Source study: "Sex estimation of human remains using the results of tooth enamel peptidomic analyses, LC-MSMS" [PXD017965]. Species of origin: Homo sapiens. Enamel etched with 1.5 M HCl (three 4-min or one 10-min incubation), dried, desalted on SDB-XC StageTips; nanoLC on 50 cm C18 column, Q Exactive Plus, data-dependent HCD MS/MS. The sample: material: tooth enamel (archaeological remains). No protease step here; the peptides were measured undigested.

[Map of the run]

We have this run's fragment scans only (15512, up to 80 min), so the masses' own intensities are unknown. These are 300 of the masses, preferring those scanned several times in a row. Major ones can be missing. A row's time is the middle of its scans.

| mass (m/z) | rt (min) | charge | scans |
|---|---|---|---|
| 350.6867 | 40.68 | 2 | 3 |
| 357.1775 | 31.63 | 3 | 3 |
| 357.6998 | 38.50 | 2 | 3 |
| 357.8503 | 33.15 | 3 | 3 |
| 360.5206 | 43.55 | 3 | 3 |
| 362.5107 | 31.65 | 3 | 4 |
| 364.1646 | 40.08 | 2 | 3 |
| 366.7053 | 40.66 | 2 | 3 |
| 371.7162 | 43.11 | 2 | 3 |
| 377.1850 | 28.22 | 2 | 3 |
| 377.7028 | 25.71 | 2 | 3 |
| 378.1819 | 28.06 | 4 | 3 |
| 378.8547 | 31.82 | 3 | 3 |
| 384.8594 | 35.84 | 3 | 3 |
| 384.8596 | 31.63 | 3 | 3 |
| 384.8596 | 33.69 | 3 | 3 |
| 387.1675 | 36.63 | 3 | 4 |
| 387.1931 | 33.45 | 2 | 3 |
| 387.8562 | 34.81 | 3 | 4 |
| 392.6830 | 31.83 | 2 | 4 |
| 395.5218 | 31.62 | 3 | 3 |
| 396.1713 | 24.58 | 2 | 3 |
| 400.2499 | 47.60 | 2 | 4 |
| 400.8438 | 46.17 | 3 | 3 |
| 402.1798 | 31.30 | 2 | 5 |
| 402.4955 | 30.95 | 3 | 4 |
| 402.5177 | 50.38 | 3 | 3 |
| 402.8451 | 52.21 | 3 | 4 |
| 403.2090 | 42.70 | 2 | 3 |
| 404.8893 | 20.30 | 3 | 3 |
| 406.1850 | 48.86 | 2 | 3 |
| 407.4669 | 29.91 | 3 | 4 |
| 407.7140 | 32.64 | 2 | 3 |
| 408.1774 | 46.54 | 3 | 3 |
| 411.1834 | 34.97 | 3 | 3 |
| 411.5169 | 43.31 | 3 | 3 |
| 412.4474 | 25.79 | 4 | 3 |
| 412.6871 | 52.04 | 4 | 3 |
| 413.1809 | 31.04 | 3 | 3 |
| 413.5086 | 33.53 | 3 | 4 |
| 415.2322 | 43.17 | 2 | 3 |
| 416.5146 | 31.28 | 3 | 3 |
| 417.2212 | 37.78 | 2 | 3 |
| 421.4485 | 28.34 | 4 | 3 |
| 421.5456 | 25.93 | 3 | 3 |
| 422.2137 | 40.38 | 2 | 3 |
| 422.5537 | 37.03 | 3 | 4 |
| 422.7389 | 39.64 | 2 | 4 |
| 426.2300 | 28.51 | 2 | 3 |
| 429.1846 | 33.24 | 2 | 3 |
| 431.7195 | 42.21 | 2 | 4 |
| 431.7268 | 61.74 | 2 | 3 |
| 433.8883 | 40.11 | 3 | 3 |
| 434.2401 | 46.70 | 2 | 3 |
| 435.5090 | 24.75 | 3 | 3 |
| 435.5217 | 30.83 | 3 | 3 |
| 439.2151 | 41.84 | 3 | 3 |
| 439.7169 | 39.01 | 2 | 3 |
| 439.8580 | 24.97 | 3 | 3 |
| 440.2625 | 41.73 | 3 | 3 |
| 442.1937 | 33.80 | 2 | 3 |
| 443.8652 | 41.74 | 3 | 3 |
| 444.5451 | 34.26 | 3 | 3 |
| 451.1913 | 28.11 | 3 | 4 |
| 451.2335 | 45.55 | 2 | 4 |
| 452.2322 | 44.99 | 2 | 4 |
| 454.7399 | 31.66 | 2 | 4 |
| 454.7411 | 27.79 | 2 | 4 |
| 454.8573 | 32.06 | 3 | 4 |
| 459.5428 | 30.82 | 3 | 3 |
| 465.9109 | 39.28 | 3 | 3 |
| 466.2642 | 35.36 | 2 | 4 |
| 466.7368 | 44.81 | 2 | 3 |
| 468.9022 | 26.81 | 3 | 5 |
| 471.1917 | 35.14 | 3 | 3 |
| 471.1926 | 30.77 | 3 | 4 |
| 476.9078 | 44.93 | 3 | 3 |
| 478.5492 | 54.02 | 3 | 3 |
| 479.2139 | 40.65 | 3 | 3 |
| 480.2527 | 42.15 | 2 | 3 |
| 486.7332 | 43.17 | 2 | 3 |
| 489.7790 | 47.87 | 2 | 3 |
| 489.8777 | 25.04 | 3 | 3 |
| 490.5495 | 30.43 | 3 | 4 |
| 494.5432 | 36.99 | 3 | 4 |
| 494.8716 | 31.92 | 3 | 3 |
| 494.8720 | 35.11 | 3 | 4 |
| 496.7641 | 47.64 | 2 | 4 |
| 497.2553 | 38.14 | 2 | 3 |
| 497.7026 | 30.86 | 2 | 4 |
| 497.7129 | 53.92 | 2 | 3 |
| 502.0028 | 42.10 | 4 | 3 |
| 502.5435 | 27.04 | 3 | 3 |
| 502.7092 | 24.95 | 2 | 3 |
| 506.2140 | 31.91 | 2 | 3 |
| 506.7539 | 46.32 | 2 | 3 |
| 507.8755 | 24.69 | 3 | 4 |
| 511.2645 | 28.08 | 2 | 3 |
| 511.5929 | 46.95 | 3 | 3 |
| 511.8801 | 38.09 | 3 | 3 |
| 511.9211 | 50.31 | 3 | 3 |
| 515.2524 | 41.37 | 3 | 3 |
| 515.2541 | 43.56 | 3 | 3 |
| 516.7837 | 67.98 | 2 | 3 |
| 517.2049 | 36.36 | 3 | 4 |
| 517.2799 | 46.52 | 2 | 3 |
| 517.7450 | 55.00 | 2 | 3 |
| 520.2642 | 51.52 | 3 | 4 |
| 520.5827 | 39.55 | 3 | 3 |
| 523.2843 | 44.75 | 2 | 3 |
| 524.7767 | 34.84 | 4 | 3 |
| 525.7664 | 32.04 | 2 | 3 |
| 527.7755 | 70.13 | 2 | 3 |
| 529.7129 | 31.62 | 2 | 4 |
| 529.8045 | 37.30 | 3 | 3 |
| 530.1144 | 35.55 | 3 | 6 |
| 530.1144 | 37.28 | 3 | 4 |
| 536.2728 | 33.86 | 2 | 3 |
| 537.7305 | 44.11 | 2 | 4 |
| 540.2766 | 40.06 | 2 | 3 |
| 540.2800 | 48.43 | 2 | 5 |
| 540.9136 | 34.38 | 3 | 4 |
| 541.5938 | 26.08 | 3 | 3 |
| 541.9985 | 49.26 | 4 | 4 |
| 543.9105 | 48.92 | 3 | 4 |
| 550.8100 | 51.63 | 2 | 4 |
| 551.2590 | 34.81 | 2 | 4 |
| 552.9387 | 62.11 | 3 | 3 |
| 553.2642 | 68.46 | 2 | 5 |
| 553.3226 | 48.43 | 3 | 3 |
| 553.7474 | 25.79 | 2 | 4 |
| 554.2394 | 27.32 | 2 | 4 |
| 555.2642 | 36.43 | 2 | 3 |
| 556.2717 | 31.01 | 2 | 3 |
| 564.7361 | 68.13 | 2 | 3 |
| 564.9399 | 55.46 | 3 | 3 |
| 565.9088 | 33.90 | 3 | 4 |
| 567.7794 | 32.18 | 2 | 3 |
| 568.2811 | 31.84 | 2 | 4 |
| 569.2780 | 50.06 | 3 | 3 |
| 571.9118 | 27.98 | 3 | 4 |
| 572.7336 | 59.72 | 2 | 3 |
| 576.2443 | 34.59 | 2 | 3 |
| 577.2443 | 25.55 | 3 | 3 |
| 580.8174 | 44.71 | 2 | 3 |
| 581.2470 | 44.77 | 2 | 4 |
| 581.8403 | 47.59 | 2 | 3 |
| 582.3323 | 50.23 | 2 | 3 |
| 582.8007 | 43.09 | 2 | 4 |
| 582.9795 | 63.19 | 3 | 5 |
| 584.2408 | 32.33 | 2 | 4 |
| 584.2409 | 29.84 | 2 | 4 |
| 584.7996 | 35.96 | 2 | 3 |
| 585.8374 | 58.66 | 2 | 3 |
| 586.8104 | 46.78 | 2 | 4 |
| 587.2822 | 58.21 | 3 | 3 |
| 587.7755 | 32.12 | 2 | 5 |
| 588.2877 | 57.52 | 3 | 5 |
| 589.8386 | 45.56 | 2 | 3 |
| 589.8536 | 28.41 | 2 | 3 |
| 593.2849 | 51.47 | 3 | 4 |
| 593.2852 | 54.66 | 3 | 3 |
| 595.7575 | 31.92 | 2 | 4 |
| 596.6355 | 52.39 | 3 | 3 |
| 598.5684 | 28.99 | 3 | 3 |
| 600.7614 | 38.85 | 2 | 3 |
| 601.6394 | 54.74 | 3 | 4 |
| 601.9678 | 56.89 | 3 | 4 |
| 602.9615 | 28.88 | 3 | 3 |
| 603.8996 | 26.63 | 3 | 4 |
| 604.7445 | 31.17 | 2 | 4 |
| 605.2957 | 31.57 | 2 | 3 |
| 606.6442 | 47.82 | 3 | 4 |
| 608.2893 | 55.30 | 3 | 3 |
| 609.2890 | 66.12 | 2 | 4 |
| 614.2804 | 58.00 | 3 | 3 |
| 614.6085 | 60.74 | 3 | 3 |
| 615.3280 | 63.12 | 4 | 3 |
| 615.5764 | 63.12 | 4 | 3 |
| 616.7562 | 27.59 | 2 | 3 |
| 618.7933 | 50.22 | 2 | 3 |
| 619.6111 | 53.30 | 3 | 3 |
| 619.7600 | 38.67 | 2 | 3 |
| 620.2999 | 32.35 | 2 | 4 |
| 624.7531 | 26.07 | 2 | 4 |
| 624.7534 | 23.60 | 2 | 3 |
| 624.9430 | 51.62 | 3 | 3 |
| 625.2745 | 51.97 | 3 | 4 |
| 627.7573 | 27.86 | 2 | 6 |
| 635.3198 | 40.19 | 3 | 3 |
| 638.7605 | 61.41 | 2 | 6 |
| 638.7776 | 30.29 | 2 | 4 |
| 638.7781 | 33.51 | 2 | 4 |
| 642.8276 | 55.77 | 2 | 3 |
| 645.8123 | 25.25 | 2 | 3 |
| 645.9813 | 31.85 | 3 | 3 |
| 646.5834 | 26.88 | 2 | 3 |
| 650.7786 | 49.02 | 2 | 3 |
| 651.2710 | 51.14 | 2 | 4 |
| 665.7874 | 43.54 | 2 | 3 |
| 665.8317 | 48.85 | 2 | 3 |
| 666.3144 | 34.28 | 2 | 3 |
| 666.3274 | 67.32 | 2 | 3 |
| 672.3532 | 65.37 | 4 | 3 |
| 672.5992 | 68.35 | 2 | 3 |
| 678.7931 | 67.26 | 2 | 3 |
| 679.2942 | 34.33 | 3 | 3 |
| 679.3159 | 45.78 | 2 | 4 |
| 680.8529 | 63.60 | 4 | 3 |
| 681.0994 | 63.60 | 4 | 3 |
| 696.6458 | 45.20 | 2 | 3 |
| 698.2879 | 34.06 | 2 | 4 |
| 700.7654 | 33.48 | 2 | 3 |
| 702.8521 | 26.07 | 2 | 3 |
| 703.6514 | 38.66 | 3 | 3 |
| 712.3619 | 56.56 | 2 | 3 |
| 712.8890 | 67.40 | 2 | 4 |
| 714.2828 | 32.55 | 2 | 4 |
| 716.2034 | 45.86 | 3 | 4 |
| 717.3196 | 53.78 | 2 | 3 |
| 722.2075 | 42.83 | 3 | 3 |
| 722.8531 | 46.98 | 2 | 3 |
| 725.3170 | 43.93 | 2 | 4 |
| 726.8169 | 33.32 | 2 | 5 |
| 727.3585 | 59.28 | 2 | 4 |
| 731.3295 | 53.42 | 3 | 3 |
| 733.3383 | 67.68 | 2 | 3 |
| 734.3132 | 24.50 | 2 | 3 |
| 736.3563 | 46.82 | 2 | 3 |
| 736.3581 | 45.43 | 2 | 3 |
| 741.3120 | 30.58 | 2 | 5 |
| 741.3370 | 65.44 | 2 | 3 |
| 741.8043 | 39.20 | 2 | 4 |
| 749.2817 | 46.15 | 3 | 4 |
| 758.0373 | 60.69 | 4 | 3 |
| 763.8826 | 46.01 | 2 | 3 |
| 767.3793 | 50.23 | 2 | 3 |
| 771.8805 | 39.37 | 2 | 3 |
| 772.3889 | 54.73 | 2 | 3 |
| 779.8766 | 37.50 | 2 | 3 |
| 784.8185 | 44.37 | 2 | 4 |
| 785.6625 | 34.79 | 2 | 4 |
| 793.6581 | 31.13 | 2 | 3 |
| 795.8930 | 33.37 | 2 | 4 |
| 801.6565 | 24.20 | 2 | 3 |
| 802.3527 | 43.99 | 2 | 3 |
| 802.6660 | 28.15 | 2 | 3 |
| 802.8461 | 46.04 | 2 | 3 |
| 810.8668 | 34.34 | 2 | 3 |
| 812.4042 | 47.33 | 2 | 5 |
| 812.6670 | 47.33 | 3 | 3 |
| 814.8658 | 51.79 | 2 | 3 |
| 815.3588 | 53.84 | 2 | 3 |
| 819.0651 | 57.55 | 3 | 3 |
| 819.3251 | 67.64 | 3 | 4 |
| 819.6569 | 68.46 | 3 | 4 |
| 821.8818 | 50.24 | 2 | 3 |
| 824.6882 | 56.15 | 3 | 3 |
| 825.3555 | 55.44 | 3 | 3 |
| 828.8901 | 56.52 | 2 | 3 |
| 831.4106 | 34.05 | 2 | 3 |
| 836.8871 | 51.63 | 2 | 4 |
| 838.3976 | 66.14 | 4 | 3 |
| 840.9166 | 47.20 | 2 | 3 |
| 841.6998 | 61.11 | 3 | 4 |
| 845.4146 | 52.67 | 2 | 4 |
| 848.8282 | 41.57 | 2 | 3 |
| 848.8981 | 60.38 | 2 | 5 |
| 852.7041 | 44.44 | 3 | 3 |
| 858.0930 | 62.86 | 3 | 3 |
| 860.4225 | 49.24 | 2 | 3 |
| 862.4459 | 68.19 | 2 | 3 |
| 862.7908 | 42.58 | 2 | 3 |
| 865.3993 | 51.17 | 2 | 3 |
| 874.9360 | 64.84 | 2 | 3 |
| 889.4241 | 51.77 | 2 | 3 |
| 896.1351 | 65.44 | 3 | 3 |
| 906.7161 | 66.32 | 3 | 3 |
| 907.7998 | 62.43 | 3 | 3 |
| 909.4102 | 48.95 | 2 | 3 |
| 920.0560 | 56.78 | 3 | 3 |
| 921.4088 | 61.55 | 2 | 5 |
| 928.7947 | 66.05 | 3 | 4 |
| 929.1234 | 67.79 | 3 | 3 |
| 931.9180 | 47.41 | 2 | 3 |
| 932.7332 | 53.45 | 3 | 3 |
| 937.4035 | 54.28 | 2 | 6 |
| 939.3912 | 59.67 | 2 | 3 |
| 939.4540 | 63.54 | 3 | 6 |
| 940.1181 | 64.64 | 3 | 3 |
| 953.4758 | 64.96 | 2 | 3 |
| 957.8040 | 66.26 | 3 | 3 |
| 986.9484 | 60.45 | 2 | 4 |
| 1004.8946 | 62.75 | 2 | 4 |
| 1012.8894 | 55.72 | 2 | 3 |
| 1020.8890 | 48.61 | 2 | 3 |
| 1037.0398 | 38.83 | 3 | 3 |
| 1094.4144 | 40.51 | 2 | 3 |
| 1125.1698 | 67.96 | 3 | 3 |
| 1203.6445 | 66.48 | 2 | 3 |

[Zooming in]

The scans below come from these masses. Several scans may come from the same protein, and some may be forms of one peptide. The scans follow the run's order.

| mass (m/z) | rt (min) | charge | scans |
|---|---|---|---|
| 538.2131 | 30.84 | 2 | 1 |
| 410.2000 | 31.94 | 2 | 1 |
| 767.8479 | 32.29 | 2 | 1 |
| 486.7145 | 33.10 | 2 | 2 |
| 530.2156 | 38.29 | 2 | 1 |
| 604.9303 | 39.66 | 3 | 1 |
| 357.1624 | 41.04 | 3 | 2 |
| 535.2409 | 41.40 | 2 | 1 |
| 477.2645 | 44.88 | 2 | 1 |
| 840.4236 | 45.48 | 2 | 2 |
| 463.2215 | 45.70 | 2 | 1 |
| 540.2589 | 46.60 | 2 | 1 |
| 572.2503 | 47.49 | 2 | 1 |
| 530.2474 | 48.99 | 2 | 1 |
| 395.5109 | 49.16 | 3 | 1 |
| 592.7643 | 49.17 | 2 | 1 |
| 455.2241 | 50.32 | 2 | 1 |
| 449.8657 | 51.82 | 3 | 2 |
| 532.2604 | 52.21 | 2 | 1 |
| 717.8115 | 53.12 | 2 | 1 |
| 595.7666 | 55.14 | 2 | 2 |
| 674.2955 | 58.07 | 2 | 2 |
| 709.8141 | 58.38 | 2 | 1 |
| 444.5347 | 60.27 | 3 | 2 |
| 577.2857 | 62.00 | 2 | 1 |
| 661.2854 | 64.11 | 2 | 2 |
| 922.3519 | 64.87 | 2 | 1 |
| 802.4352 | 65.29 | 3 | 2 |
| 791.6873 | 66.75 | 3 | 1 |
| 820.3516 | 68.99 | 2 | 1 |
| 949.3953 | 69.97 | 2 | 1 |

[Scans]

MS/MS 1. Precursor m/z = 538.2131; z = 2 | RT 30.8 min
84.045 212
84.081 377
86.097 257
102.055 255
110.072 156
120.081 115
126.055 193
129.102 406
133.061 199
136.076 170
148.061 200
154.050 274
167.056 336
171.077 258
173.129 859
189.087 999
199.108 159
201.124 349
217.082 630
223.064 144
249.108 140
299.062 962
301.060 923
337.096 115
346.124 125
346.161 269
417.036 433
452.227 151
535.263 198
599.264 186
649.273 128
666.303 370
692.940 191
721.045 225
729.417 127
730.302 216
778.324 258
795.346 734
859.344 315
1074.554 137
Candidates:
- SEEMM(+15.99)RYN (prob. 0.90)
- SEEM(+15.99)MRYN (prob. 0.05)
The doubt is over which residue is modified.
Protein: Enamelin (ENAM, Q9NRM1)
Fragment matches for the first candidate: 189.09 [a2]; 795.35 [y6-CH4SO]; 217.08 [b2]; 666.30 [y5-CH4SO]; 859.34 [y6]; 102.06 [Imm-E]; 730.30 [y5]; 84.05 [Imm-E-H2O]; 133.06 [y1]; 535.26 [y4-CH4SO]; 599.26 [y4]; 136.08 [Imm-Y]; 452.23 [y3]; 346.12 [b3]

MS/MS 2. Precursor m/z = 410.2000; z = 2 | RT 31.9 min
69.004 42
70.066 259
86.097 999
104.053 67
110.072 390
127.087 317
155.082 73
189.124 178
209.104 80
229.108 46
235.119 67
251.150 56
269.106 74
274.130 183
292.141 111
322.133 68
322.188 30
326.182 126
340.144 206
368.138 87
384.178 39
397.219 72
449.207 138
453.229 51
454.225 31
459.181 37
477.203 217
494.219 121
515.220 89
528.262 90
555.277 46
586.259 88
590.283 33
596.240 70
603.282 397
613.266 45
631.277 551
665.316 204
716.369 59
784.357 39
Candidates:
- GPHMAHLG (prob. 0.99)
Protein: Enamelin (ENAM, Q9NRM1)
Fragment matches: 86.10 [Imm-L/I]; 631.28 [b6]; 603.28 [a6]; 110.07 [Imm-H]; 127.09 [a2]; 70.07 [Imm-P]; 477.20 [int(HMAH)]; 340.14 [int(HMA)]; 665.32 [y6]; 274.13 [b3-H2O]; 189.12 [y2]; 326.18 [y3]; 494.22 [b5]; 292.14 [b3]; 528.26 [y5]; 209.10 [int(AH)]; 269.11 [int(HM)]; 155.08 [b2]; 397.22 [y4]; 235.12 [int(PH)]; 104.05 [Imm-M]; 251.15 [int(HL)]; 453.23 [int(MAHL)]; 613.27 [b6-H2O]; 322.19 [int(AHL)]

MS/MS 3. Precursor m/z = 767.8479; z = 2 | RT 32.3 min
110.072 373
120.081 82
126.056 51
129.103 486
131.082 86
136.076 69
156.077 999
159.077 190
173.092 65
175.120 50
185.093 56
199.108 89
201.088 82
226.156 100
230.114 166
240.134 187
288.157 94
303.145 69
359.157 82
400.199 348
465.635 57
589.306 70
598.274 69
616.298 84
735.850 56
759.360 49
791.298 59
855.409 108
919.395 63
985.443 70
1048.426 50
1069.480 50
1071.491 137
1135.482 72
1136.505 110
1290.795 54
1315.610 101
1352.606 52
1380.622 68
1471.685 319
Candidates:
- SAAEKEKEM(+15.99)DPFH (prob. 0.99)
Protein: FXYD domain-containing ion transport regulator 6 (FXYD6, Q9H0Q3)
Fragment matches: 156.08 [y1]; 110.07 [Imm-H]; 400.20 [y3]; 159.08 [b2]; 230.11 [b3]; 1071.49 [b10-CH4SO]; 855.41 [b8-H2O]; 131.08 [a2]; 616.30 [b6]; 359.16 [b4]; 120.08 [Imm-F]; 201.09 [int(AE)]; 1135.48 [b10]; 303.15 [y2]; 598.27 [b6-H2O]; 173.09 [int(AE-CO)]; 919.40 [y7]; 791.30 [y6]; 735.85 [precursor-CH4SO++]; 1048.43 [y8]

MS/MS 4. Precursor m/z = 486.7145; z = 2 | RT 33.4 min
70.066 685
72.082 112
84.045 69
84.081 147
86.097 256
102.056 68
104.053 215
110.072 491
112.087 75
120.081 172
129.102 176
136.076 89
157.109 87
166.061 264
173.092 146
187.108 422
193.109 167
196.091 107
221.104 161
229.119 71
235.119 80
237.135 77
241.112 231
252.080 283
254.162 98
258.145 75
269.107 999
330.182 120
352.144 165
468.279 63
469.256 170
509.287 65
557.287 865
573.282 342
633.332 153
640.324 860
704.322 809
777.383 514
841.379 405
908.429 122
Candidates:
- MHMPRM(+15.99)PG (prob. 0.85)
- MHM(+15.99)PRMPG (prob. 0.10)
The doubt is over which residue is modified.
Protein: Enamelin (ENAM, Q9NRM1)
Fragment matches for the first candidate: 269.11 [b2]; 640.32 [y6-CH4SO]; 704.32 [y6]; 70.07 [Imm-P]; 777.38 [y7-CH4SO]; 110.07 [Imm-H]; 841.38 [y7]; 573.28 [y5]; 241.11 [a2]; 104.05 [Imm-M]; 173.09 [y2]; 254.16 [int(PR)]; 112.09 [Imm-R-NH3]; 509.29 [y5-CH4SO]

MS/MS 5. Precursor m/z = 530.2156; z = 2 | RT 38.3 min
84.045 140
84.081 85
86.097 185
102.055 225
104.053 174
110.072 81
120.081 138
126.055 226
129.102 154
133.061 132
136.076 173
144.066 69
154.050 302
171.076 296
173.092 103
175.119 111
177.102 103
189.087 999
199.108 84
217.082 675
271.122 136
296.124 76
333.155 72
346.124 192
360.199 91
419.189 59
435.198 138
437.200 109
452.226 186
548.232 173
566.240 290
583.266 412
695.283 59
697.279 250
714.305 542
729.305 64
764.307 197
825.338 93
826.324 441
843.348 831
Compared with scan 1, this peptide measures about 16.00 Da lighter. Recurring here: scan 1's b2, b3, y1 and y3. Moved by the same mass: scan 1's y4 to 583.27, y5 to 714.31, y6 to 843.35.
Candidates:
- SEEMMRYN (prob. 0.99)
Protein: Enamelin (ENAM, Q9NRM1)
Fragment matches: 189.09 [a2]; 843.35 [y6]; 217.08 [b2]; 714.31 [y5]; 826.32 [y6-NH3]; 583.27 [y4]; 566.24 [y4-NH3]; 697.28 [y5-NH3]; 102.06 [Imm-E]; 764.31 [b6]; 346.12 [b3]; 452.23 [y3]; 104.05 [Imm-M]; 136.08 [Imm-Y]; 548.23 [int(EMMR)]; 84.05 [Imm-E-H2O]; 435.20 [y3-NH3]; 133.06 [y1]; 825.34 [y6-H2O]; 296.12 [y2]; 419.19 [int(MMR)]

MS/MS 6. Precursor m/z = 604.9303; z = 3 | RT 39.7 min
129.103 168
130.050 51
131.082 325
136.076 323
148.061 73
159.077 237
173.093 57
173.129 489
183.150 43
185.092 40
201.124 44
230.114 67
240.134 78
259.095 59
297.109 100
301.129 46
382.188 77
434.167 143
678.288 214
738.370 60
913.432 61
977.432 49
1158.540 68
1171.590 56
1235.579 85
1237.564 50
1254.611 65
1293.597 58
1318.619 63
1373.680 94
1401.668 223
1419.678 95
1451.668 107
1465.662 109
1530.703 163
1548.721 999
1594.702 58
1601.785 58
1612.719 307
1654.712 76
Compared with scan 3, this peptide measures about 278.09 Da heavier. Shared peaks include scan 3's b2 and b3. Shifted by that mass: that scan's y1 to 434.17 (y3 here), y3 to 678.29 (y5 here).
Candidates:
- SAAEKEKEM(+15.99)DPFHYD (prob. 0.90)
Protein: FXYD domain-containing ion transport regulator 6 (FXYD6, Q9H0Q3)
Fragment matches: 131.08 [a2]; 136.08 [Imm-Y]; 159.08 [b2]; 678.29 [y5]; 434.17 [y3]; 297.11 [y2]; 382.19 [int(PFH)]; 1654.71 [y13]; 230.11 [b3]

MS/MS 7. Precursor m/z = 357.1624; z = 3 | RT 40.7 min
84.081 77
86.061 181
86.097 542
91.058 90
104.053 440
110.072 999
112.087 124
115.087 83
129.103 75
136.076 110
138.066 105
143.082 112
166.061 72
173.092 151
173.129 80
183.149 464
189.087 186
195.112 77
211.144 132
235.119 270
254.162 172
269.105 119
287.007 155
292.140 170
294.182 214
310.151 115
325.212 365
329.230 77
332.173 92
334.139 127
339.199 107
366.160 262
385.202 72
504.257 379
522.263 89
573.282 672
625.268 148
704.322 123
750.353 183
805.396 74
Compared with scan 4, this peptide measures about 97.05 Da heavier. Recurring here: scan 4's y2, y5 and y6. Moved by the same mass: scan 4's b2 to 366.16 (b3 here).
Candidates:
- PMHMPRM(+15.99)PG (prob. 0.95)
Protein: Enamelin (ENAM, Q9NRM1)
Fragment matches: 110.07 [Imm-H]; 573.28 [y5]; 104.05 [Imm-M]; 366.16 [b3]; 750.35 [b6]; 173.09 [y2]; 112.09 [Imm-R-NH3]; 704.32 [y6]; 522.26 [int(HMPR)]; 385.20 [int(MPR)]

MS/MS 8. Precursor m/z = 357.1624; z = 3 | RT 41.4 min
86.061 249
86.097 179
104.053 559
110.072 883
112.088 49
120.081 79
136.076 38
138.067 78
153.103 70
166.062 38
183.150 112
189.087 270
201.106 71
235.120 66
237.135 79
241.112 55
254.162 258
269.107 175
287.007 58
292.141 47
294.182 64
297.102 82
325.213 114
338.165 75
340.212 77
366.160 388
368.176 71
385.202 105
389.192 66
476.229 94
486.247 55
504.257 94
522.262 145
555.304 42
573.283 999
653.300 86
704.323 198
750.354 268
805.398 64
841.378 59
The same precursor as scan 7. Recurring here: scan 7's b3, b6, y5 and y6.
Candidates:
- PMHMPRM(+15.99)PG (prob. 0.75)
- PMHMPRMP(+15.99)G (prob. 0.25)
The doubt is over which residue is modified.
Protein: Enamelin (ENAM, Q9NRM1)
Fragment matches for the first candidate: 573.28 [y5]; 110.07 [Imm-H]; 104.05 [Imm-M]; 366.16 [b3]; 750.35 [b6]; 254.16 [int(PR)]; 704.32 [y6]; 269.11 [int(MH)]; 522.26 [int(HMPR)]; 385.20 [int(MPR)]; 476.23 [y4]; 338.17 [a3]; 201.11 [a2]; 841.38 [y7]; 241.11 [int(MH-CO)]; 112.09 [Imm-R-NH3]

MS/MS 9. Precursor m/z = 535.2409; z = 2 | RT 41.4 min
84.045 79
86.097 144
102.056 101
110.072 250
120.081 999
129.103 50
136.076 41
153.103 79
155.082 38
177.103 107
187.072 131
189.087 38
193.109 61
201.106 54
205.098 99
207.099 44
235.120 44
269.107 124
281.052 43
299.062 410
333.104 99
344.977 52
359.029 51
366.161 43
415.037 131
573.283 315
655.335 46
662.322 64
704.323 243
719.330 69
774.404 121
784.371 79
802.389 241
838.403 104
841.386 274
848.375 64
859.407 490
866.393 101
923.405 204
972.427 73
Same neutral mass as scan 7, at another charge. Recurring here: that scan's b3, y5 and y6.
Candidates:
- PMHMPRM(+15.99)PG (prob. 0.98)
Protein: Enamelin (ENAM, Q9NRM1)
Fragment matches: 573.28 [y5]; 841.39 [y7]; 110.07 [Imm-H]; 704.32 [y6]; 972.43 [y8]; 201.11 [a2]; 366.16 [b3]; 155.08 [y2-H2O]

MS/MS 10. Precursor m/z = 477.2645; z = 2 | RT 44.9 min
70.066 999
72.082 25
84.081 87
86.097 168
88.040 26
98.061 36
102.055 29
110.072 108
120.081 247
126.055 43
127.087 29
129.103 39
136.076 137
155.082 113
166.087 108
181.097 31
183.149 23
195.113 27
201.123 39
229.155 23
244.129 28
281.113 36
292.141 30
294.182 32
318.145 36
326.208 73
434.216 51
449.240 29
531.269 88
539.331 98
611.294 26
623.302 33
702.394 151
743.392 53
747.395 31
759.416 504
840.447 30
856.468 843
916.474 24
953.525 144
Candidates:
- PPGYGRPPI (prob. 0.99)
Protein: Enamelin (ENAM, Q9NRM1)
Fragment matches: 70.07 [Imm-P]; 856.47 [y8]; 759.42 [y7]; 86.10 [Imm-L/I]; 702.39 [y6]; 953.53 [precursor]; 136.08 [Imm-Y]; 155.08 [int(PG)]; 539.33 [y5]; 531.27 [int(PGYGR)]; 326.21 [y3]; 434.22 [int(GYGR)]; 318.15 [int(PGY)]; 127.09 [int(PG-CO)]; 195.11 [b2]; 611.29 [b6-NH3]; 229.16 [y2]

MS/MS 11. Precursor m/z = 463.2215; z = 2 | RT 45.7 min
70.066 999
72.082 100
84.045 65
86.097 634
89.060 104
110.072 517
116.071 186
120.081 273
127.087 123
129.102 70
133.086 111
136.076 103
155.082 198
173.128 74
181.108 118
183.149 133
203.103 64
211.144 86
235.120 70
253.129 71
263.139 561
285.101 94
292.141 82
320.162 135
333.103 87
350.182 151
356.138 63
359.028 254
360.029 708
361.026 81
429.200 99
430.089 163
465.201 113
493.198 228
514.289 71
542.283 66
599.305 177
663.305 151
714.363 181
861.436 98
Candidates:
- HM(+15.99)AHLGPF (prob. 0.98)
Protein: Enamelin (ENAM, Q9NRM1)
Fragment matches: 70.07 [Imm-P]; 86.10 [Imm-L/I]; 263.14 [y2]; 110.07 [Imm-H]; 120.08 [Imm-F]; 493.20 [b4]; 155.08 [int(GP)]; 599.31 [b6-CH4SO]; 663.31 [b6]; 320.16 [y3]; 127.09 [int(GP-CO)]; 465.20 [a4]; 429.20 [b4-CH4SO]; 285.10 [b2]; 292.14 [b3-CH4SO]; 542.28 [b5-CH4SO]; 356.14 [b3]

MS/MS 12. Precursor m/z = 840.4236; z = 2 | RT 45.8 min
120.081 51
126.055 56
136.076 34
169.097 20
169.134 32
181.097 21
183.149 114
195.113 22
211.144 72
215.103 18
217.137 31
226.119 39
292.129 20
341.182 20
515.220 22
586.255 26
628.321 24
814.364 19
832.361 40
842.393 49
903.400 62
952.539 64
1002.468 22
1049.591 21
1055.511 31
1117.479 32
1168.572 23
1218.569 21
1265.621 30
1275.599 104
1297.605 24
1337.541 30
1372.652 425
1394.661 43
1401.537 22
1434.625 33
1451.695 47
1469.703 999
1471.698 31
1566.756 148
Candidates:
- LPPPGYGRPPISNEEG (prob. 0.90)
Protein: Enamelin (ENAM, Q9NRM1)
Fragment matches: 1469.70 [y14]; 1372.65 [y13]; 1566.76 [y15]; 183.15 [a2]; 1275.60 [y12]; 211.14 [b2]; 842.39 [y8]; 1451.70 [y14-H2O]; 136.08 [Imm-Y]; 1055.51 [y10]; 628.32 [int(PPGYGR)]; 195.11 [int(PP)]; 1218.57 [y11]

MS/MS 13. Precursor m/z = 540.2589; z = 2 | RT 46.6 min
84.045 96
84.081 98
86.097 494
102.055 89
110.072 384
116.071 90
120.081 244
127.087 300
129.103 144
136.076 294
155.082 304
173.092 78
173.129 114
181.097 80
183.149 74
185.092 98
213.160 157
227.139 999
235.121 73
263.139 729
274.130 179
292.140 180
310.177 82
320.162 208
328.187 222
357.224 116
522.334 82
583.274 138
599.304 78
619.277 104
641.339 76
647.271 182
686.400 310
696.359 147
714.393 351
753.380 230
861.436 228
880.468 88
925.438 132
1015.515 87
Compared with scan 11, this peptide measures about 154.07 Da heavier. Recurring here: that scan's y2 and y3. Shifted by that mass: scan 11's b4 to 647.27 (b6 here).
Candidates:
- GPHM(+15.99)AHLGPF (prob. 0.99)
Protein: Enamelin (ENAM, Q9NRM1)
Fragment matches: 263.14 [y2]; 86.10 [Imm-L/I]; 110.07 [Imm-H]; 155.08 [b2]; 127.09 [a2]; 120.08 [Imm-F]; 753.38 [b8-CH4SO]; 861.44 [y8-CH4SO]; 320.16 [y3]; 647.27 [b6]; 292.14 [b3]; 274.13 [b3-H2O]; 696.36 [b7-CH4SO]; 583.27 [b6-CH4SO]; 925.44 [y8]; 619.28 [a6]; 641.34 [y6]; 235.12 [int(PH)]

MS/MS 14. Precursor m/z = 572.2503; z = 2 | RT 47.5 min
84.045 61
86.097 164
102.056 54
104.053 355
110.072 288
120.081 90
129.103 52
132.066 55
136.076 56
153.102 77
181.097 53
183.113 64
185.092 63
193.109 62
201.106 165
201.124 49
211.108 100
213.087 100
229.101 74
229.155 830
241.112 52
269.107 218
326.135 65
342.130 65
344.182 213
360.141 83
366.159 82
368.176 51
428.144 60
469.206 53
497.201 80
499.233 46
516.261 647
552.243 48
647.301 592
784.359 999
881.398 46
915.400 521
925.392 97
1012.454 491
Candidates:
- MPMHMPRM(+15.99)P (prob. 0.99)
Protein: Enamelin (ENAM, Q9NRM1)
Fragment matches: 784.36 [y6]; 516.26 [y4]; 647.30 [y5]; 915.40 [y7]; 1012.45 [y8]; 104.05 [Imm-M]; 110.07 [Imm-H]; 269.11 [int(MH)]; 201.11 [a2]; 360.14 [b3]; 366.16 [int(PMH)]; 497.20 [b4]; 229.10 [b2]; 342.13 [b3-H2O]; 469.21 [a4]; 241.11 [int(MH-CO)]; 499.23 [y4-NH3]; 881.40 [b7]

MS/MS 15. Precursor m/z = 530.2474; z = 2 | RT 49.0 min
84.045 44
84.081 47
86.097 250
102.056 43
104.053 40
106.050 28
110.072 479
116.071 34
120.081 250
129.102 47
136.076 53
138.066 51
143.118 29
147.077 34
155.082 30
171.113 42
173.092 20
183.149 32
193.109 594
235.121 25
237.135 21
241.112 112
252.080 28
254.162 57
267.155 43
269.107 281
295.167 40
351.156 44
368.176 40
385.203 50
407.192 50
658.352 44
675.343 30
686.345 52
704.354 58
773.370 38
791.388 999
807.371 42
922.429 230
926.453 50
Candidates:
- HMPRMPGFS (prob. 0.99)
Protein: Enamelin (ENAM, Q9NRM1)
Fragment matches: 791.39 [y7]; 110.07 [Imm-H]; 269.11 [b2]; 120.08 [Imm-F]; 922.43 [y8]; 241.11 [a2]; 254.16 [int(PR)]; 686.35 [int(PRMPGF)]; 407.19 [y4]; 385.20 [int(MPR)]; 807.37 [b7]; 104.05 [Imm-M]; 773.37 [y7-H2O]; 155.08 [int(PG)]; 106.05 [y1]

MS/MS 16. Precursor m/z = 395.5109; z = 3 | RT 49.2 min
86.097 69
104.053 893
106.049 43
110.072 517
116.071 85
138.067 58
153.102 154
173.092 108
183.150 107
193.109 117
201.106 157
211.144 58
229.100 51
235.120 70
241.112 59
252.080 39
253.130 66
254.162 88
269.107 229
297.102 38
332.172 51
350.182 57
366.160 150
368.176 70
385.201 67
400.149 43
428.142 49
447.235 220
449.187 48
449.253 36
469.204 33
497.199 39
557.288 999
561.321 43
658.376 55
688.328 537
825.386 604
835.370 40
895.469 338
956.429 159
Against scan 14, this peptide measures about 41.02 Da heavier. The peaks in common include scan 14's b2 and b4. Moved by the same mass: scan 14's y4 to 557.29 (y5 here), y5 to 688.33 (y6 here), y6 to 825.39 (y7 here), y7 to 956.43 (y8 here).
Candidates:
- MPMHMPRMPG (prob. 0.99)
Protein: Enamelin (ENAM, Q9NRM1)
Fragment matches: 557.29 [y5]; 104.05 [Imm-M]; 825.39 [y7]; 688.33 [y6]; 110.07 [Imm-H]; 269.11 [int(MH)]; 956.43 [y8]; 201.11 [a2]; 366.16 [int(PMH)]; 173.09 [y2]; 254.16 [int(PR)]; 385.20 [int(MPR)]; 241.11 [int(MH-CO)]; 229.10 [b2]; 400.15 [int(MHM)]; 497.20 [b4]; 469.20 [a4]

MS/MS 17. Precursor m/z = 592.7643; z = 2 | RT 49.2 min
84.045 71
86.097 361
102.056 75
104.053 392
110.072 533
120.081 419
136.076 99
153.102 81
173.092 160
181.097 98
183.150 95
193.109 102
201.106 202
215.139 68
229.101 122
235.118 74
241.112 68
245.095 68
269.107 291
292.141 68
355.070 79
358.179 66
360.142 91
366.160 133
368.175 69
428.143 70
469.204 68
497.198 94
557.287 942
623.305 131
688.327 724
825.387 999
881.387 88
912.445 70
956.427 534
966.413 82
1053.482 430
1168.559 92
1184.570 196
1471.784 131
Same neutral mass as scan 16, at another charge and at about the same time. The peaks in common include scan 16's b2, b4, y2, y5, y6, y7 and y8.
Candidates:
- MPMHMPRMPG (prob. 0.99)
Protein: Enamelin (ENAM, Q9NRM1)
Fragment matches: 825.39 [y7]; 557.29 [y5]; 688.33 [y6]; 956.43 [y8]; 110.07 [Imm-H]; 1053.48 [y9]; 104.05 [Imm-M]; 269.11 [int(MH)]; 201.11 [a2]; 173.09 [y2]; 366.16 [int(PMH)]; 229.10 [b2]; 497.20 [b4]; 360.14 [b3]; 881.39 [b7]; 241.11 [int(MH-CO)]; 469.20 [a4]

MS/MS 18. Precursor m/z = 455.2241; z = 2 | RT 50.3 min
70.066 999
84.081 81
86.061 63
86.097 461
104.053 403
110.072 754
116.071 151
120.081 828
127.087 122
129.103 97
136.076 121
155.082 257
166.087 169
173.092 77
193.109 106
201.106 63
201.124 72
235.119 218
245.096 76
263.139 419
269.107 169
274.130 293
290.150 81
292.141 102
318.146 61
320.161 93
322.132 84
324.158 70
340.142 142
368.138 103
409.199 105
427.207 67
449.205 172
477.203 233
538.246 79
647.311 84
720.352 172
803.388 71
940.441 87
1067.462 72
Against scan 11, the neutral mass is about 15.99 Da lighter. The peaks in common include that scan's y2 and y3. Moved by the same mass: scan 11's b2 to 269.11, b3 to 340.14, b4 to 477.20, b6 to 647.31.
Candidates:
- HMAHLGPF (prob. 0.99)
Protein: Enamelin (ENAM, Q9NRM1)
Fragment matches: 70.07 [Imm-P]; 120.08 [Imm-F]; 110.07 [Imm-H]; 86.10 [Imm-L/I]; 263.14 [y2]; 104.05 [Imm-M]; 155.08 [int(GP)]; 477.20 [b4]; 449.21 [a4]; 166.09 [y1]; 269.11 [b2]; 340.14 [b3]; 127.09 [int(GP-CO)]; 320.16 [y3]; 647.31 [b6]; 322.13 [b3-H2O]; 324.16 [b6++]

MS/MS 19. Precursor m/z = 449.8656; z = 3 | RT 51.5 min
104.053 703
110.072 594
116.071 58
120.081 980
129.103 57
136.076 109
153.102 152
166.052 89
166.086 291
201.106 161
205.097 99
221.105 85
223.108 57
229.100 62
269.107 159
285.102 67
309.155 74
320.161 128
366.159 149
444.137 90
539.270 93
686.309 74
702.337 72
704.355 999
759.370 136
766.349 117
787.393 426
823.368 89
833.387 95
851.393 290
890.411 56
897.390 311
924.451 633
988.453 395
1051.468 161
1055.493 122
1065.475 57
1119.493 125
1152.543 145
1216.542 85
Compared with scan 14, this peptide measures about 204.09 Da heavier. Shared peaks include scan 14's b2. Moved by the same mass: scan 14's y5 to 851.39 (y7 here), y6 to 988.45 (y8 here), y7 to 1119.49 (y9 here), y8 to 1216.54 (y10 here).
Candidates:
- MPMHM(+15.99)PRMPGF (prob. 0.98)
Protein: Enamelin (ENAM, Q9NRM1)
Fragment matches: 704.36 [y6]; 120.08 [Imm-F]; 104.05 [Imm-M]; 924.45 [y8-CH4SO]; 110.07 [Imm-H]; 787.39 [y7-CH4SO]; 988.45 [y8]; 897.39 [b7]; 166.09 [y1]; 851.39 [y7]; 201.11 [a2]; 269.11 [int(MH)]; 366.16 [int(PMH)]; 1152.54 [y10-CH4SO]; 320.16 [y3]; 1119.49 [y9]; 1055.49 [y9-CH4SO]; 766.35 [int(PMHM(+15.99)PR)]; 205.10 [y2-H2O]; 833.39 [b7-CH4SO]; 1216.54 [y10]; 285.10 [int(HM(+15.99))]; 229.10 [b2]; 223.11 [y2]

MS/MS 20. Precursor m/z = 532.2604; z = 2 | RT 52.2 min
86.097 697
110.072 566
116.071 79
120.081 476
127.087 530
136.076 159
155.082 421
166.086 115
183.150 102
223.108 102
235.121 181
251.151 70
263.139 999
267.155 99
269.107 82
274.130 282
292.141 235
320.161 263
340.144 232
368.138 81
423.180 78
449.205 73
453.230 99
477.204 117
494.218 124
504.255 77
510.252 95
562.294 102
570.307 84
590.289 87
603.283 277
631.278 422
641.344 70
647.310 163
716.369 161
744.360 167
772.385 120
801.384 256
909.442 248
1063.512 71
Against scan 13, the neutral mass is about 16.00 Da lighter. The peaks in common include scan 13's b2, b3, y2, y3 and y6. Shifted by that mass: that scan's b6 to 631.28, y8 to 909.44.
Candidates:
- GPHMAHLGPF (prob. 0.99)
Protein: Enamelin (ENAM, Q9NRM1)
Fragment matches: 263.14 [y2]; 86.10 [Imm-L/I]; 110.07 [Imm-H]; 127.09 [a2]; 120.08 [Imm-F]; 631.28 [b6]; 155.08 [b2]; 274.13 [b3-H2O]; 603.28 [a6]; 320.16 [y3]; 801.38 [b8]; 909.44 [y8]; 292.14 [b3]; 340.14 [int(HMA)]; 235.12 [int(PH)]; 744.36 [b7]; 716.37 [a7]; 494.22 [b5]; 772.39 [y7]; 477.20 [int(HMAH)]; 166.09 [y1]; 453.23 [int(MAHL)]; 570.31 [y5]; 269.11 [int(HM)]; 423.18 [b4]; 1063.51 [precursor]; 641.34 [y6]; 251.15 [int(HL)]

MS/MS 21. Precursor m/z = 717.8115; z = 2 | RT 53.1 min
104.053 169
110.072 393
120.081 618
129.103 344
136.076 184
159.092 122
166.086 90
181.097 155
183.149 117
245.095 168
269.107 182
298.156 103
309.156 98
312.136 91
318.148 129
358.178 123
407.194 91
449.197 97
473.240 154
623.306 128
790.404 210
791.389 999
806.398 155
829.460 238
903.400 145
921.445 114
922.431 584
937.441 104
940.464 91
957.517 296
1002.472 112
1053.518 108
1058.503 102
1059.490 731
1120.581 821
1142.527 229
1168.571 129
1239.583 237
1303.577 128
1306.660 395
Against scan 15, the neutral mass is about 375.13 Da heavier. Shared peaks include scan 15's y4, y7 and y8.
Candidates:
- M(+15.99)PMHMPRMPGFS (prob. 0.70)
- MPM(+15.99)HMPRMPGFS (prob. 0.30)
The doubt is over which residue is modified.
Protein: Enamelin (ENAM, Q9NRM1)
Fragment matches for the first candidate: 791.39 [y7]; 1059.49 [y9]; 120.08 [Imm-F]; 922.43 [y8]; 110.07 [Imm-H]; 269.11 [int(MH)]; 104.05 [Imm-M]; 245.10 [b2]; 181.10 [b2-CH4SO]; 449.20 [b7++]; 312.14 [b3-CH4SO]; 407.19 [y4]

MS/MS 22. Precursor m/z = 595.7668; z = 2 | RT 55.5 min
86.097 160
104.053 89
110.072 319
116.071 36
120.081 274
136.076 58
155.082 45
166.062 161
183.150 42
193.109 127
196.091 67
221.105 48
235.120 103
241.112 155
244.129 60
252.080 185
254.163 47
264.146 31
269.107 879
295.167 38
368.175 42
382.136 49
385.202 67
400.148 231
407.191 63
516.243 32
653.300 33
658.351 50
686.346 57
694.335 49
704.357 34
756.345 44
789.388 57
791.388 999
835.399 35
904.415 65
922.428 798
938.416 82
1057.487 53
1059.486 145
Relative to scan 15, the neutral mass is about 131.04 Da heavier. Recurring here: scan 15's y4, y7 and y8. Moved by the same mass: that scan's b2 to 400.15 (b3 here), b7 to 938.42 (b8 here).
Candidates:
- MHMPRMPGFS (prob. 0.99)
Protein: Enamelin (ENAM, Q9NRM1)
Fragment matches: 791.39 [y7]; 269.11 [b2]; 922.43 [y8]; 110.07 [Imm-H]; 120.08 [Imm-F]; 400.15 [b3]; 241.11 [a2]; 1059.49 [y9]; 104.05 [Imm-M]; 938.42 [b8]; 385.20 [int(MPR)]; 904.42 [y8-H2O]; 407.19 [y4]; 686.35 [int(PRMPGF)]; 382.14 [b3-H2O]; 694.34 [y6]; 254.16 [int(PR)]; 155.08 [int(PG)]; 653.30 [b5]; 516.24 [int(MPRM)]

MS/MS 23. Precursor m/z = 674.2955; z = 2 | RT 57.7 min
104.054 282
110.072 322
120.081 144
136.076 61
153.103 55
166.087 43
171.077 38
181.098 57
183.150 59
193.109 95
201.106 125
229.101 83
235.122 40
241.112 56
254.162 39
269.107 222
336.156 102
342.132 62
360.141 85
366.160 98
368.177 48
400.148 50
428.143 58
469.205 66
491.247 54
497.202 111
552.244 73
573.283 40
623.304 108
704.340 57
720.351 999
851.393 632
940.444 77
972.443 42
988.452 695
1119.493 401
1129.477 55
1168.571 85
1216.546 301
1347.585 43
Same neutral mass as scan 19, at another charge, but 6 min later. A modification may sit on another residue here, which would move the fragments between the two sites. The peaks in common include scan 19's b2, y1, y7, y8, y9 and y10.
Candidates:
- MPMHMPRM(+15.99)PGF (prob. 0.95)
- MPMHMPRMP(+15.99)GF (prob. 0.05)
The doubt is over which residue is modified.
Protein: Enamelin (ENAM, Q9NRM1)
Fragment matches for the first candidate: 720.35 [y6]; 988.45 [y8]; 851.39 [y7]; 1119.49 [y9]; 110.07 [Imm-H]; 1216.55 [y10]; 104.05 [Imm-M]; 269.11 [int(MH)]; 120.08 [Imm-F]; 201.11 [a2]; 497.20 [b4]; 623.30 [y5]; 366.16 [int(PMH)]; 360.14 [b3]; 229.10 [b2]; 469.21 [a4]; 342.13 [b3-H2O]; 241.11 [int(MH-CO)]; 400.15 [int(MHM)]; 166.09 [y1]; 1347.59 [precursor]; 254.16 [int(PR)]

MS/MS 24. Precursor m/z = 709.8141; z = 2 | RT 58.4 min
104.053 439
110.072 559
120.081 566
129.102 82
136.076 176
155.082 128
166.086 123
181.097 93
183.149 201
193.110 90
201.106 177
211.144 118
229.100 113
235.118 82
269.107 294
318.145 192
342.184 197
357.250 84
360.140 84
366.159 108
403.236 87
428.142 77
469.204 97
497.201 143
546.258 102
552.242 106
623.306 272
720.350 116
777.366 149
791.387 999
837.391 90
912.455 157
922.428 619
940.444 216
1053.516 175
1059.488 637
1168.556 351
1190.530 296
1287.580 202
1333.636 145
Against scan 22, this peptide measures about 228.09 Da heavier. Recurring here: scan 22's y7, y8 and y9. Moved by the same mass: that scan's b2 to 497.20 (b4 here).
Candidates:
- MPMHMPRMPGFS (prob. 0.90)
Protein: Enamelin (ENAM, Q9NRM1)
Fragment matches: 791.39 [y7]; 1059.49 [y9]; 922.43 [y8]; 120.08 [Imm-F]; 110.07 [Imm-H]; 104.05 [Imm-M]; 1190.53 [y10]; 269.11 [int(MH)]; 1287.58 [y11]; 201.11 [a2]; 497.20 [b4]; 155.08 [int(PG)]; 229.10 [b2]; 366.16 [int(PMH)]; 469.20 [a4]; 360.14 [b3]

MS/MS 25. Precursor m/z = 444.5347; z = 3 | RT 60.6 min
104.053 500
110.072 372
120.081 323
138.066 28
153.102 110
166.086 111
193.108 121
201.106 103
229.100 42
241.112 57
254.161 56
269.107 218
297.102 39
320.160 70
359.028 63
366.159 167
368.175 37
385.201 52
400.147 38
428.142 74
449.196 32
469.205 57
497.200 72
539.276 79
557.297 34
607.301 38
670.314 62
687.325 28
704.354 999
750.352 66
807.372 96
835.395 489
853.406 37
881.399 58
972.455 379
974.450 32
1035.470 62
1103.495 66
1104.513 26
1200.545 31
Compared with scan 19, this peptide measures about 15.99 Da lighter. Shared peaks include that scan's b2, y1, y3 and y6. Moved by the same mass: that scan's b7 to 881.40, y7 to 835.40, y8 to 972.46, y9 to 1103.50, y10 to 1200.55.
Candidates:
- MPMHMPRMPGF (prob. 0.99)
Protein: Enamelin (ENAM, Q9NRM1)
Fragment matches: 704.35 [y6]; 104.05 [Imm-M]; 835.40 [y7]; 972.46 [y8]; 110.07 [Imm-H]; 120.08 [Imm-F]; 269.11 [int(MH)]; 366.16 [int(PMH)]; 166.09 [y1]; 201.11 [a2]; 539.28 [int(PRMPG)]; 497.20 [b4]; 320.16 [y3]; 750.35 [int(PMHMPR)]; 1103.50 [y9]; 881.40 [b7]; 469.21 [a4]; 241.11 [int(MH-CO)]; 254.16 [int(PR)]; 385.20 [int(MPR)]; 229.10 [b2]; 607.30 [y5]; 400.15 [int(MHM)]; 1200.55 [y10]; 687.33 [y6-NH3]

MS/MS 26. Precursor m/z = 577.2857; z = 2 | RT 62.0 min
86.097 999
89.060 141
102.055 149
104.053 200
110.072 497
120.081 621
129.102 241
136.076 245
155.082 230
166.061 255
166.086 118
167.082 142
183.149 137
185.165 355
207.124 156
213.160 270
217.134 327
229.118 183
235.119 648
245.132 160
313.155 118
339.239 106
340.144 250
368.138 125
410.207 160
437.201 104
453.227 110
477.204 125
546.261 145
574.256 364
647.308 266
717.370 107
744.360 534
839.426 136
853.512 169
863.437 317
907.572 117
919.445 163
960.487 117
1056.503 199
Candidates:
- PHMAHLGPFF (prob. 0.99)
Protein: Enamelin (ENAM, Q9NRM1)
Fragment matches: 86.10 [Imm-L/I]; 235.12 [b2]; 120.08 [Imm-F]; 744.36 [b7]; 110.07 [Imm-H]; 574.26 [b5]; 340.14 [int(HMA)]; 155.08 [int(GP)]; 104.05 [Imm-M]; 1056.50 [y9]; 919.45 [y8]; 410.21 [y3]; 207.12 [a2]; 546.26 [a5]; 477.20 [int(HMAH)]; 166.09 [y1]; 313.16 [y2]; 453.23 [int(MAHL)]; 717.37 [y6]; 437.20 [b4]

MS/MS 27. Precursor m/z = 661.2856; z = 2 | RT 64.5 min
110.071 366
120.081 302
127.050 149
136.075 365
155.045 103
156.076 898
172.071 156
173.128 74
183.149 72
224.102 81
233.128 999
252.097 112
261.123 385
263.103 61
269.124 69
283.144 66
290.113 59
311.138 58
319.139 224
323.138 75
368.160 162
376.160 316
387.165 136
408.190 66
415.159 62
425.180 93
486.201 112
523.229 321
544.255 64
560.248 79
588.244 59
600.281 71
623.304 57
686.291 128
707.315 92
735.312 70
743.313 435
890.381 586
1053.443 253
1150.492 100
Candidates:
- GNPYFGYFGYH (prob. 0.99)
Protein: Enamelin (ENAM, Q9NRM1)
Fragment matches: 233.13 [int(PY-CO)]; 156.08 [y1]; 890.38 [y7]; 743.31 [y6]; 261.12 [int(PY)]; 110.07 [Imm-H]; 136.08 [Imm-Y]; 523.23 [y4]; 376.16 [y3]; 120.08 [Imm-F]; 1053.44 [y8]; 319.14 [y2]; 368.16 [int(YFG)]; 172.07 [b2]; 686.29 [y5]; 252.10 [b3-NH3]; 155.05 [b2-NH3]; 1150.49 [y9]; 425.18 [int(GYFG)]; 269.12 [b3]; 283.14 [int(YF-CO)]; 408.19 [int(PYF)]; 415.16 [b4-NH3]; 311.14 [int(YF)]

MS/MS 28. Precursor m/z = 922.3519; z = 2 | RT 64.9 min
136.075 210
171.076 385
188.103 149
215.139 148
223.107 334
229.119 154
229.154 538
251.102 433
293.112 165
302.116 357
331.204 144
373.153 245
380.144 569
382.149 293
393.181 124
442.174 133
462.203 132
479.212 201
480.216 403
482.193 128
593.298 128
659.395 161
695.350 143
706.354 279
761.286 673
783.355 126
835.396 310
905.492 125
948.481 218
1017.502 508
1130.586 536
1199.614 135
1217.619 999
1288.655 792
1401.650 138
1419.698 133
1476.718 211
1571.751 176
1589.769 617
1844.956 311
Candidates: none found

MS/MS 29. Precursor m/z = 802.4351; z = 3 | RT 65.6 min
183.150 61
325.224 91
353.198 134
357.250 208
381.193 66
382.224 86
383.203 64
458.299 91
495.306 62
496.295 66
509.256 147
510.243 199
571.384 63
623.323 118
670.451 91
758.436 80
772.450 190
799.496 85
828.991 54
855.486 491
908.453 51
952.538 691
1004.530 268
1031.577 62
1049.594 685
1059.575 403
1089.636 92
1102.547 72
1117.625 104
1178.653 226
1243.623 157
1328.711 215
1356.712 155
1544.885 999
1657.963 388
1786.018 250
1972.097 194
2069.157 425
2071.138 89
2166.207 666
Candidates:
- (-17.03)-QQPPWQIPQRLPPPGYGRPPI (prob. 0.90)
Protein: Enamelin (ENAM, Q9NRM1)
Fragment matches: 1544.89 [y14]; 2166.21 [y19]; 2069.16 [y18]; 1657.96 [y15]; 1786.02 [y16]; 1972.10 [y17]; 509.26 [int(QPPW)]; 382.22 [int(PQR)]; 381.19 [int(PPW)]; 495.31 [int(IPQR)]

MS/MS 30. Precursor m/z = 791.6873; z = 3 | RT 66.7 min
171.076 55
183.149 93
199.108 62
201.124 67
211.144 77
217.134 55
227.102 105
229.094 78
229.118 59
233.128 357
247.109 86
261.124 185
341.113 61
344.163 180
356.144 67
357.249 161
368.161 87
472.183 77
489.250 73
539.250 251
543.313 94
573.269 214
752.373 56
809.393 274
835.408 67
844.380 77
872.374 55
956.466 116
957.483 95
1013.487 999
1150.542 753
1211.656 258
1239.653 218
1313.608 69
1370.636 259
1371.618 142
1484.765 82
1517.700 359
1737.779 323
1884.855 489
Candidates:
- GGNPYFGYFGYHGFGGRPPYY (prob. 0.99)
Protein: Enamelin (ENAM, Q9NRM1)
Fragment matches: 1013.49 [y9]; 1150.54 [y10]; 1884.86 [y16]; 1517.70 [y13]; 233.13 [int(PY-CO)]; 1737.78 [y15]; 809.39 [y7]; 1370.64 [y12]; 539.25 [y4]; 261.12 [int(PY)]; 956.47 [y8]; 368.16 [int(YFG)]; 229.09 [b3]; 472.18 [b5-NH3]; 1313.61 [y11]; 752.37 [y6]

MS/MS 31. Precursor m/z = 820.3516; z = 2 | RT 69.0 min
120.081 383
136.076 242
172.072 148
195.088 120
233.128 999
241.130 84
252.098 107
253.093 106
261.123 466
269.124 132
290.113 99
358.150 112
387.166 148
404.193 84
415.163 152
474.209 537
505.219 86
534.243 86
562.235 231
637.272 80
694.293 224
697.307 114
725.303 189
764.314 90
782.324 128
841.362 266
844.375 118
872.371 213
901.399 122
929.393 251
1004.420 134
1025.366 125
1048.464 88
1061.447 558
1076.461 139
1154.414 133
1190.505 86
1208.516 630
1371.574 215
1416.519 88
Against scan 27, this peptide measures about 318.13 Da heavier. Shared peaks include scan 27's b2 and b3. Shifted by that mass: that scan's y1 to 474.21 (y5 here), y2 to 637.27 (y6 here), y3 to 694.29 (y7 here), y4 to 841.36 (y8 here), y5 to 1004.42 (y9 here).
Candidates:
- GNPYFGYFGYHGFGG (prob. 0.99)
Protein: Enamelin (ENAM, Q9NRM1)
Fragment matches: 233.13 [int(PY-CO)]; 1208.52 [y11]; 1061.45 [y10]; 474.21 [y5]; 261.12 [int(PY)]; 120.08 [Imm-F]; 841.36 [y8]; 136.08 [Imm-Y]; 694.29 [y7]; 1371.57 [y12]; 415.16 [b4-NH3]; 172.07 [b2]; 1004.42 [y9]; 269.12 [b3]; 195.09 [int(HG)]; 358.15 [int(GYH)]; 252.10 [b3-NH3]; 505.22 [int(FGYH)]; 241.13 [a3]; 637.27 [y6]

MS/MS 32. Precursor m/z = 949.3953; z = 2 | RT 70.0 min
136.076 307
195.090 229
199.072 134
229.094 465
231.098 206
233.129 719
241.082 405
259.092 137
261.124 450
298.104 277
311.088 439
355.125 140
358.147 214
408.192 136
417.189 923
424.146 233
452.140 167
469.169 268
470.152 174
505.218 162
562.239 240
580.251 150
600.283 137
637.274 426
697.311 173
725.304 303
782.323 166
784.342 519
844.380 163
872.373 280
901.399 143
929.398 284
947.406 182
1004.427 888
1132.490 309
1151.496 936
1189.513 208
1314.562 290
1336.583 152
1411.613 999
Candidates:
- EEGGNPYFGYFGYHGFG (prob. 0.99)
Protein: Enamelin (ENAM, Q9NRM1)
Fragment matches: 1411.61 [y12]; 1151.50 [y10]; 417.19 [y4]; 1004.43 [y9]; 233.13 [int(PY-CO)]; 784.34 [y7]; 229.09 [int(GGN)]; 261.12 [int(PY)]; 637.27 [y6]; 241.08 [b2-H2O]; 136.08 [Imm-Y]; 1314.56 [y11]; 298.10 [b3-H2O]; 469.17 [b5-H2O]; 231.10 [a2]; 947.41 [y8]; 470.15 [b5-NH3]; 505.22 [int(FGYH)]; 580.25 [y5]; 355.13 [b4-H2O]; 259.09 [b2]; 408.19 [int(PYF)]

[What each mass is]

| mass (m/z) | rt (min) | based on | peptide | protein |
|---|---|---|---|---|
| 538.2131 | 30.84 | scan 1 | SEEMM(+15.99)RYN (site uncertain) | ENAM |
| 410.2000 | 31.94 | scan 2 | GPHMAHLG | ENAM |
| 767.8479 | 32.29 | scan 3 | SAAEKEKEM(+15.99)DPFH | FXYD6 |
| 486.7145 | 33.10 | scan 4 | MHMPRM(+15.99)PG (site uncertain) | ENAM |
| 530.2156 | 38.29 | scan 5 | SEEMMRYN | ENAM |
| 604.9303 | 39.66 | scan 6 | SAAEKEKEM(+15.99)DPFHYD | FXYD6 |
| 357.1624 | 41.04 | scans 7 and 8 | PMHMPRM(+15.99)PG | ENAM |
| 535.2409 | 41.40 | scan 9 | PMHMPRM(+15.99)PG | ENAM |
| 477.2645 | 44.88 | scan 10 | PPGYGRPPI | ENAM |
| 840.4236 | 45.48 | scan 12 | LPPPGYGRPPISNEEG | ENAM |
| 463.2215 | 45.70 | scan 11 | HM(+15.99)AHLGPF | ENAM |
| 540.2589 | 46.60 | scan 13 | GPHM(+15.99)AHLGPF | ENAM |
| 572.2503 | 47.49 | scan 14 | MPMHMPRM(+15.99)P | ENAM |
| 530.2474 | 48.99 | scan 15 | HMPRMPGFS | ENAM |
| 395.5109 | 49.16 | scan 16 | MPMHMPRMPG | ENAM |
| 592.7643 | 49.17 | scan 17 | MPMHMPRMPG | ENAM |
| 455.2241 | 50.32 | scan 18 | HMAHLGPF | ENAM |
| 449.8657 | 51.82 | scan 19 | MPMHM(+15.99)PRMPGF | ENAM |
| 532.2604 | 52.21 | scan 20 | GPHMAHLGPF | ENAM |
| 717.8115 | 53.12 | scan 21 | M(+15.99)PMHMPRMPGFS (site uncertain) | ENAM |
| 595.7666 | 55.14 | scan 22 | MHMPRMPGFS | ENAM |
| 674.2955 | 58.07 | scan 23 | MPMHMPRM(+15.99)PGF (site uncertain) | ENAM |
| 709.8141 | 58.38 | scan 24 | MPMHMPRMPGFS | ENAM |
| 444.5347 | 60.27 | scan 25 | MPMHMPRMPGF | ENAM |
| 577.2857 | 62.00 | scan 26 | PHMAHLGPFF | ENAM |
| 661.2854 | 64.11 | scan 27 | GNPYFGYFGYH | ENAM |
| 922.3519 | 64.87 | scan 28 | no label | - |
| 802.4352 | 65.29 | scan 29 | (-17.03)-QQPPWQIPQRLPPPGYGRPPI | ENAM |
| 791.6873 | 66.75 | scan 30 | GGNPYFGYFGYHGFGGRPPYY | ENAM |
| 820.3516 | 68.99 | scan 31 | GNPYFGYFGYHGFGG | ENAM |
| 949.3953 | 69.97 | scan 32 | EEGGNPYFGYFGYHGFG | ENAM |

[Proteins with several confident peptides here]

- Scans 1, 2, 4, 5, 7, 8, 9, 10, 11, 12, 13, 14, 15, 16, 17, 18, 19, 20, 21, 22, 23, 24, 25, 26, 27, 29, 30, 31 and 32: 20 peptides of Enamelin (ENAM, Q9NRM1). These scans cover residues 40-51, 54-61, 68-78 and 170-215 of its 1142 residues.
- Scans 3 and 6: 2 peptides of FXYD domain-containing ion transport regulator 6 (FXYD6, Q9H0Q3). These scans cover residues 19-33 of its 95 residues.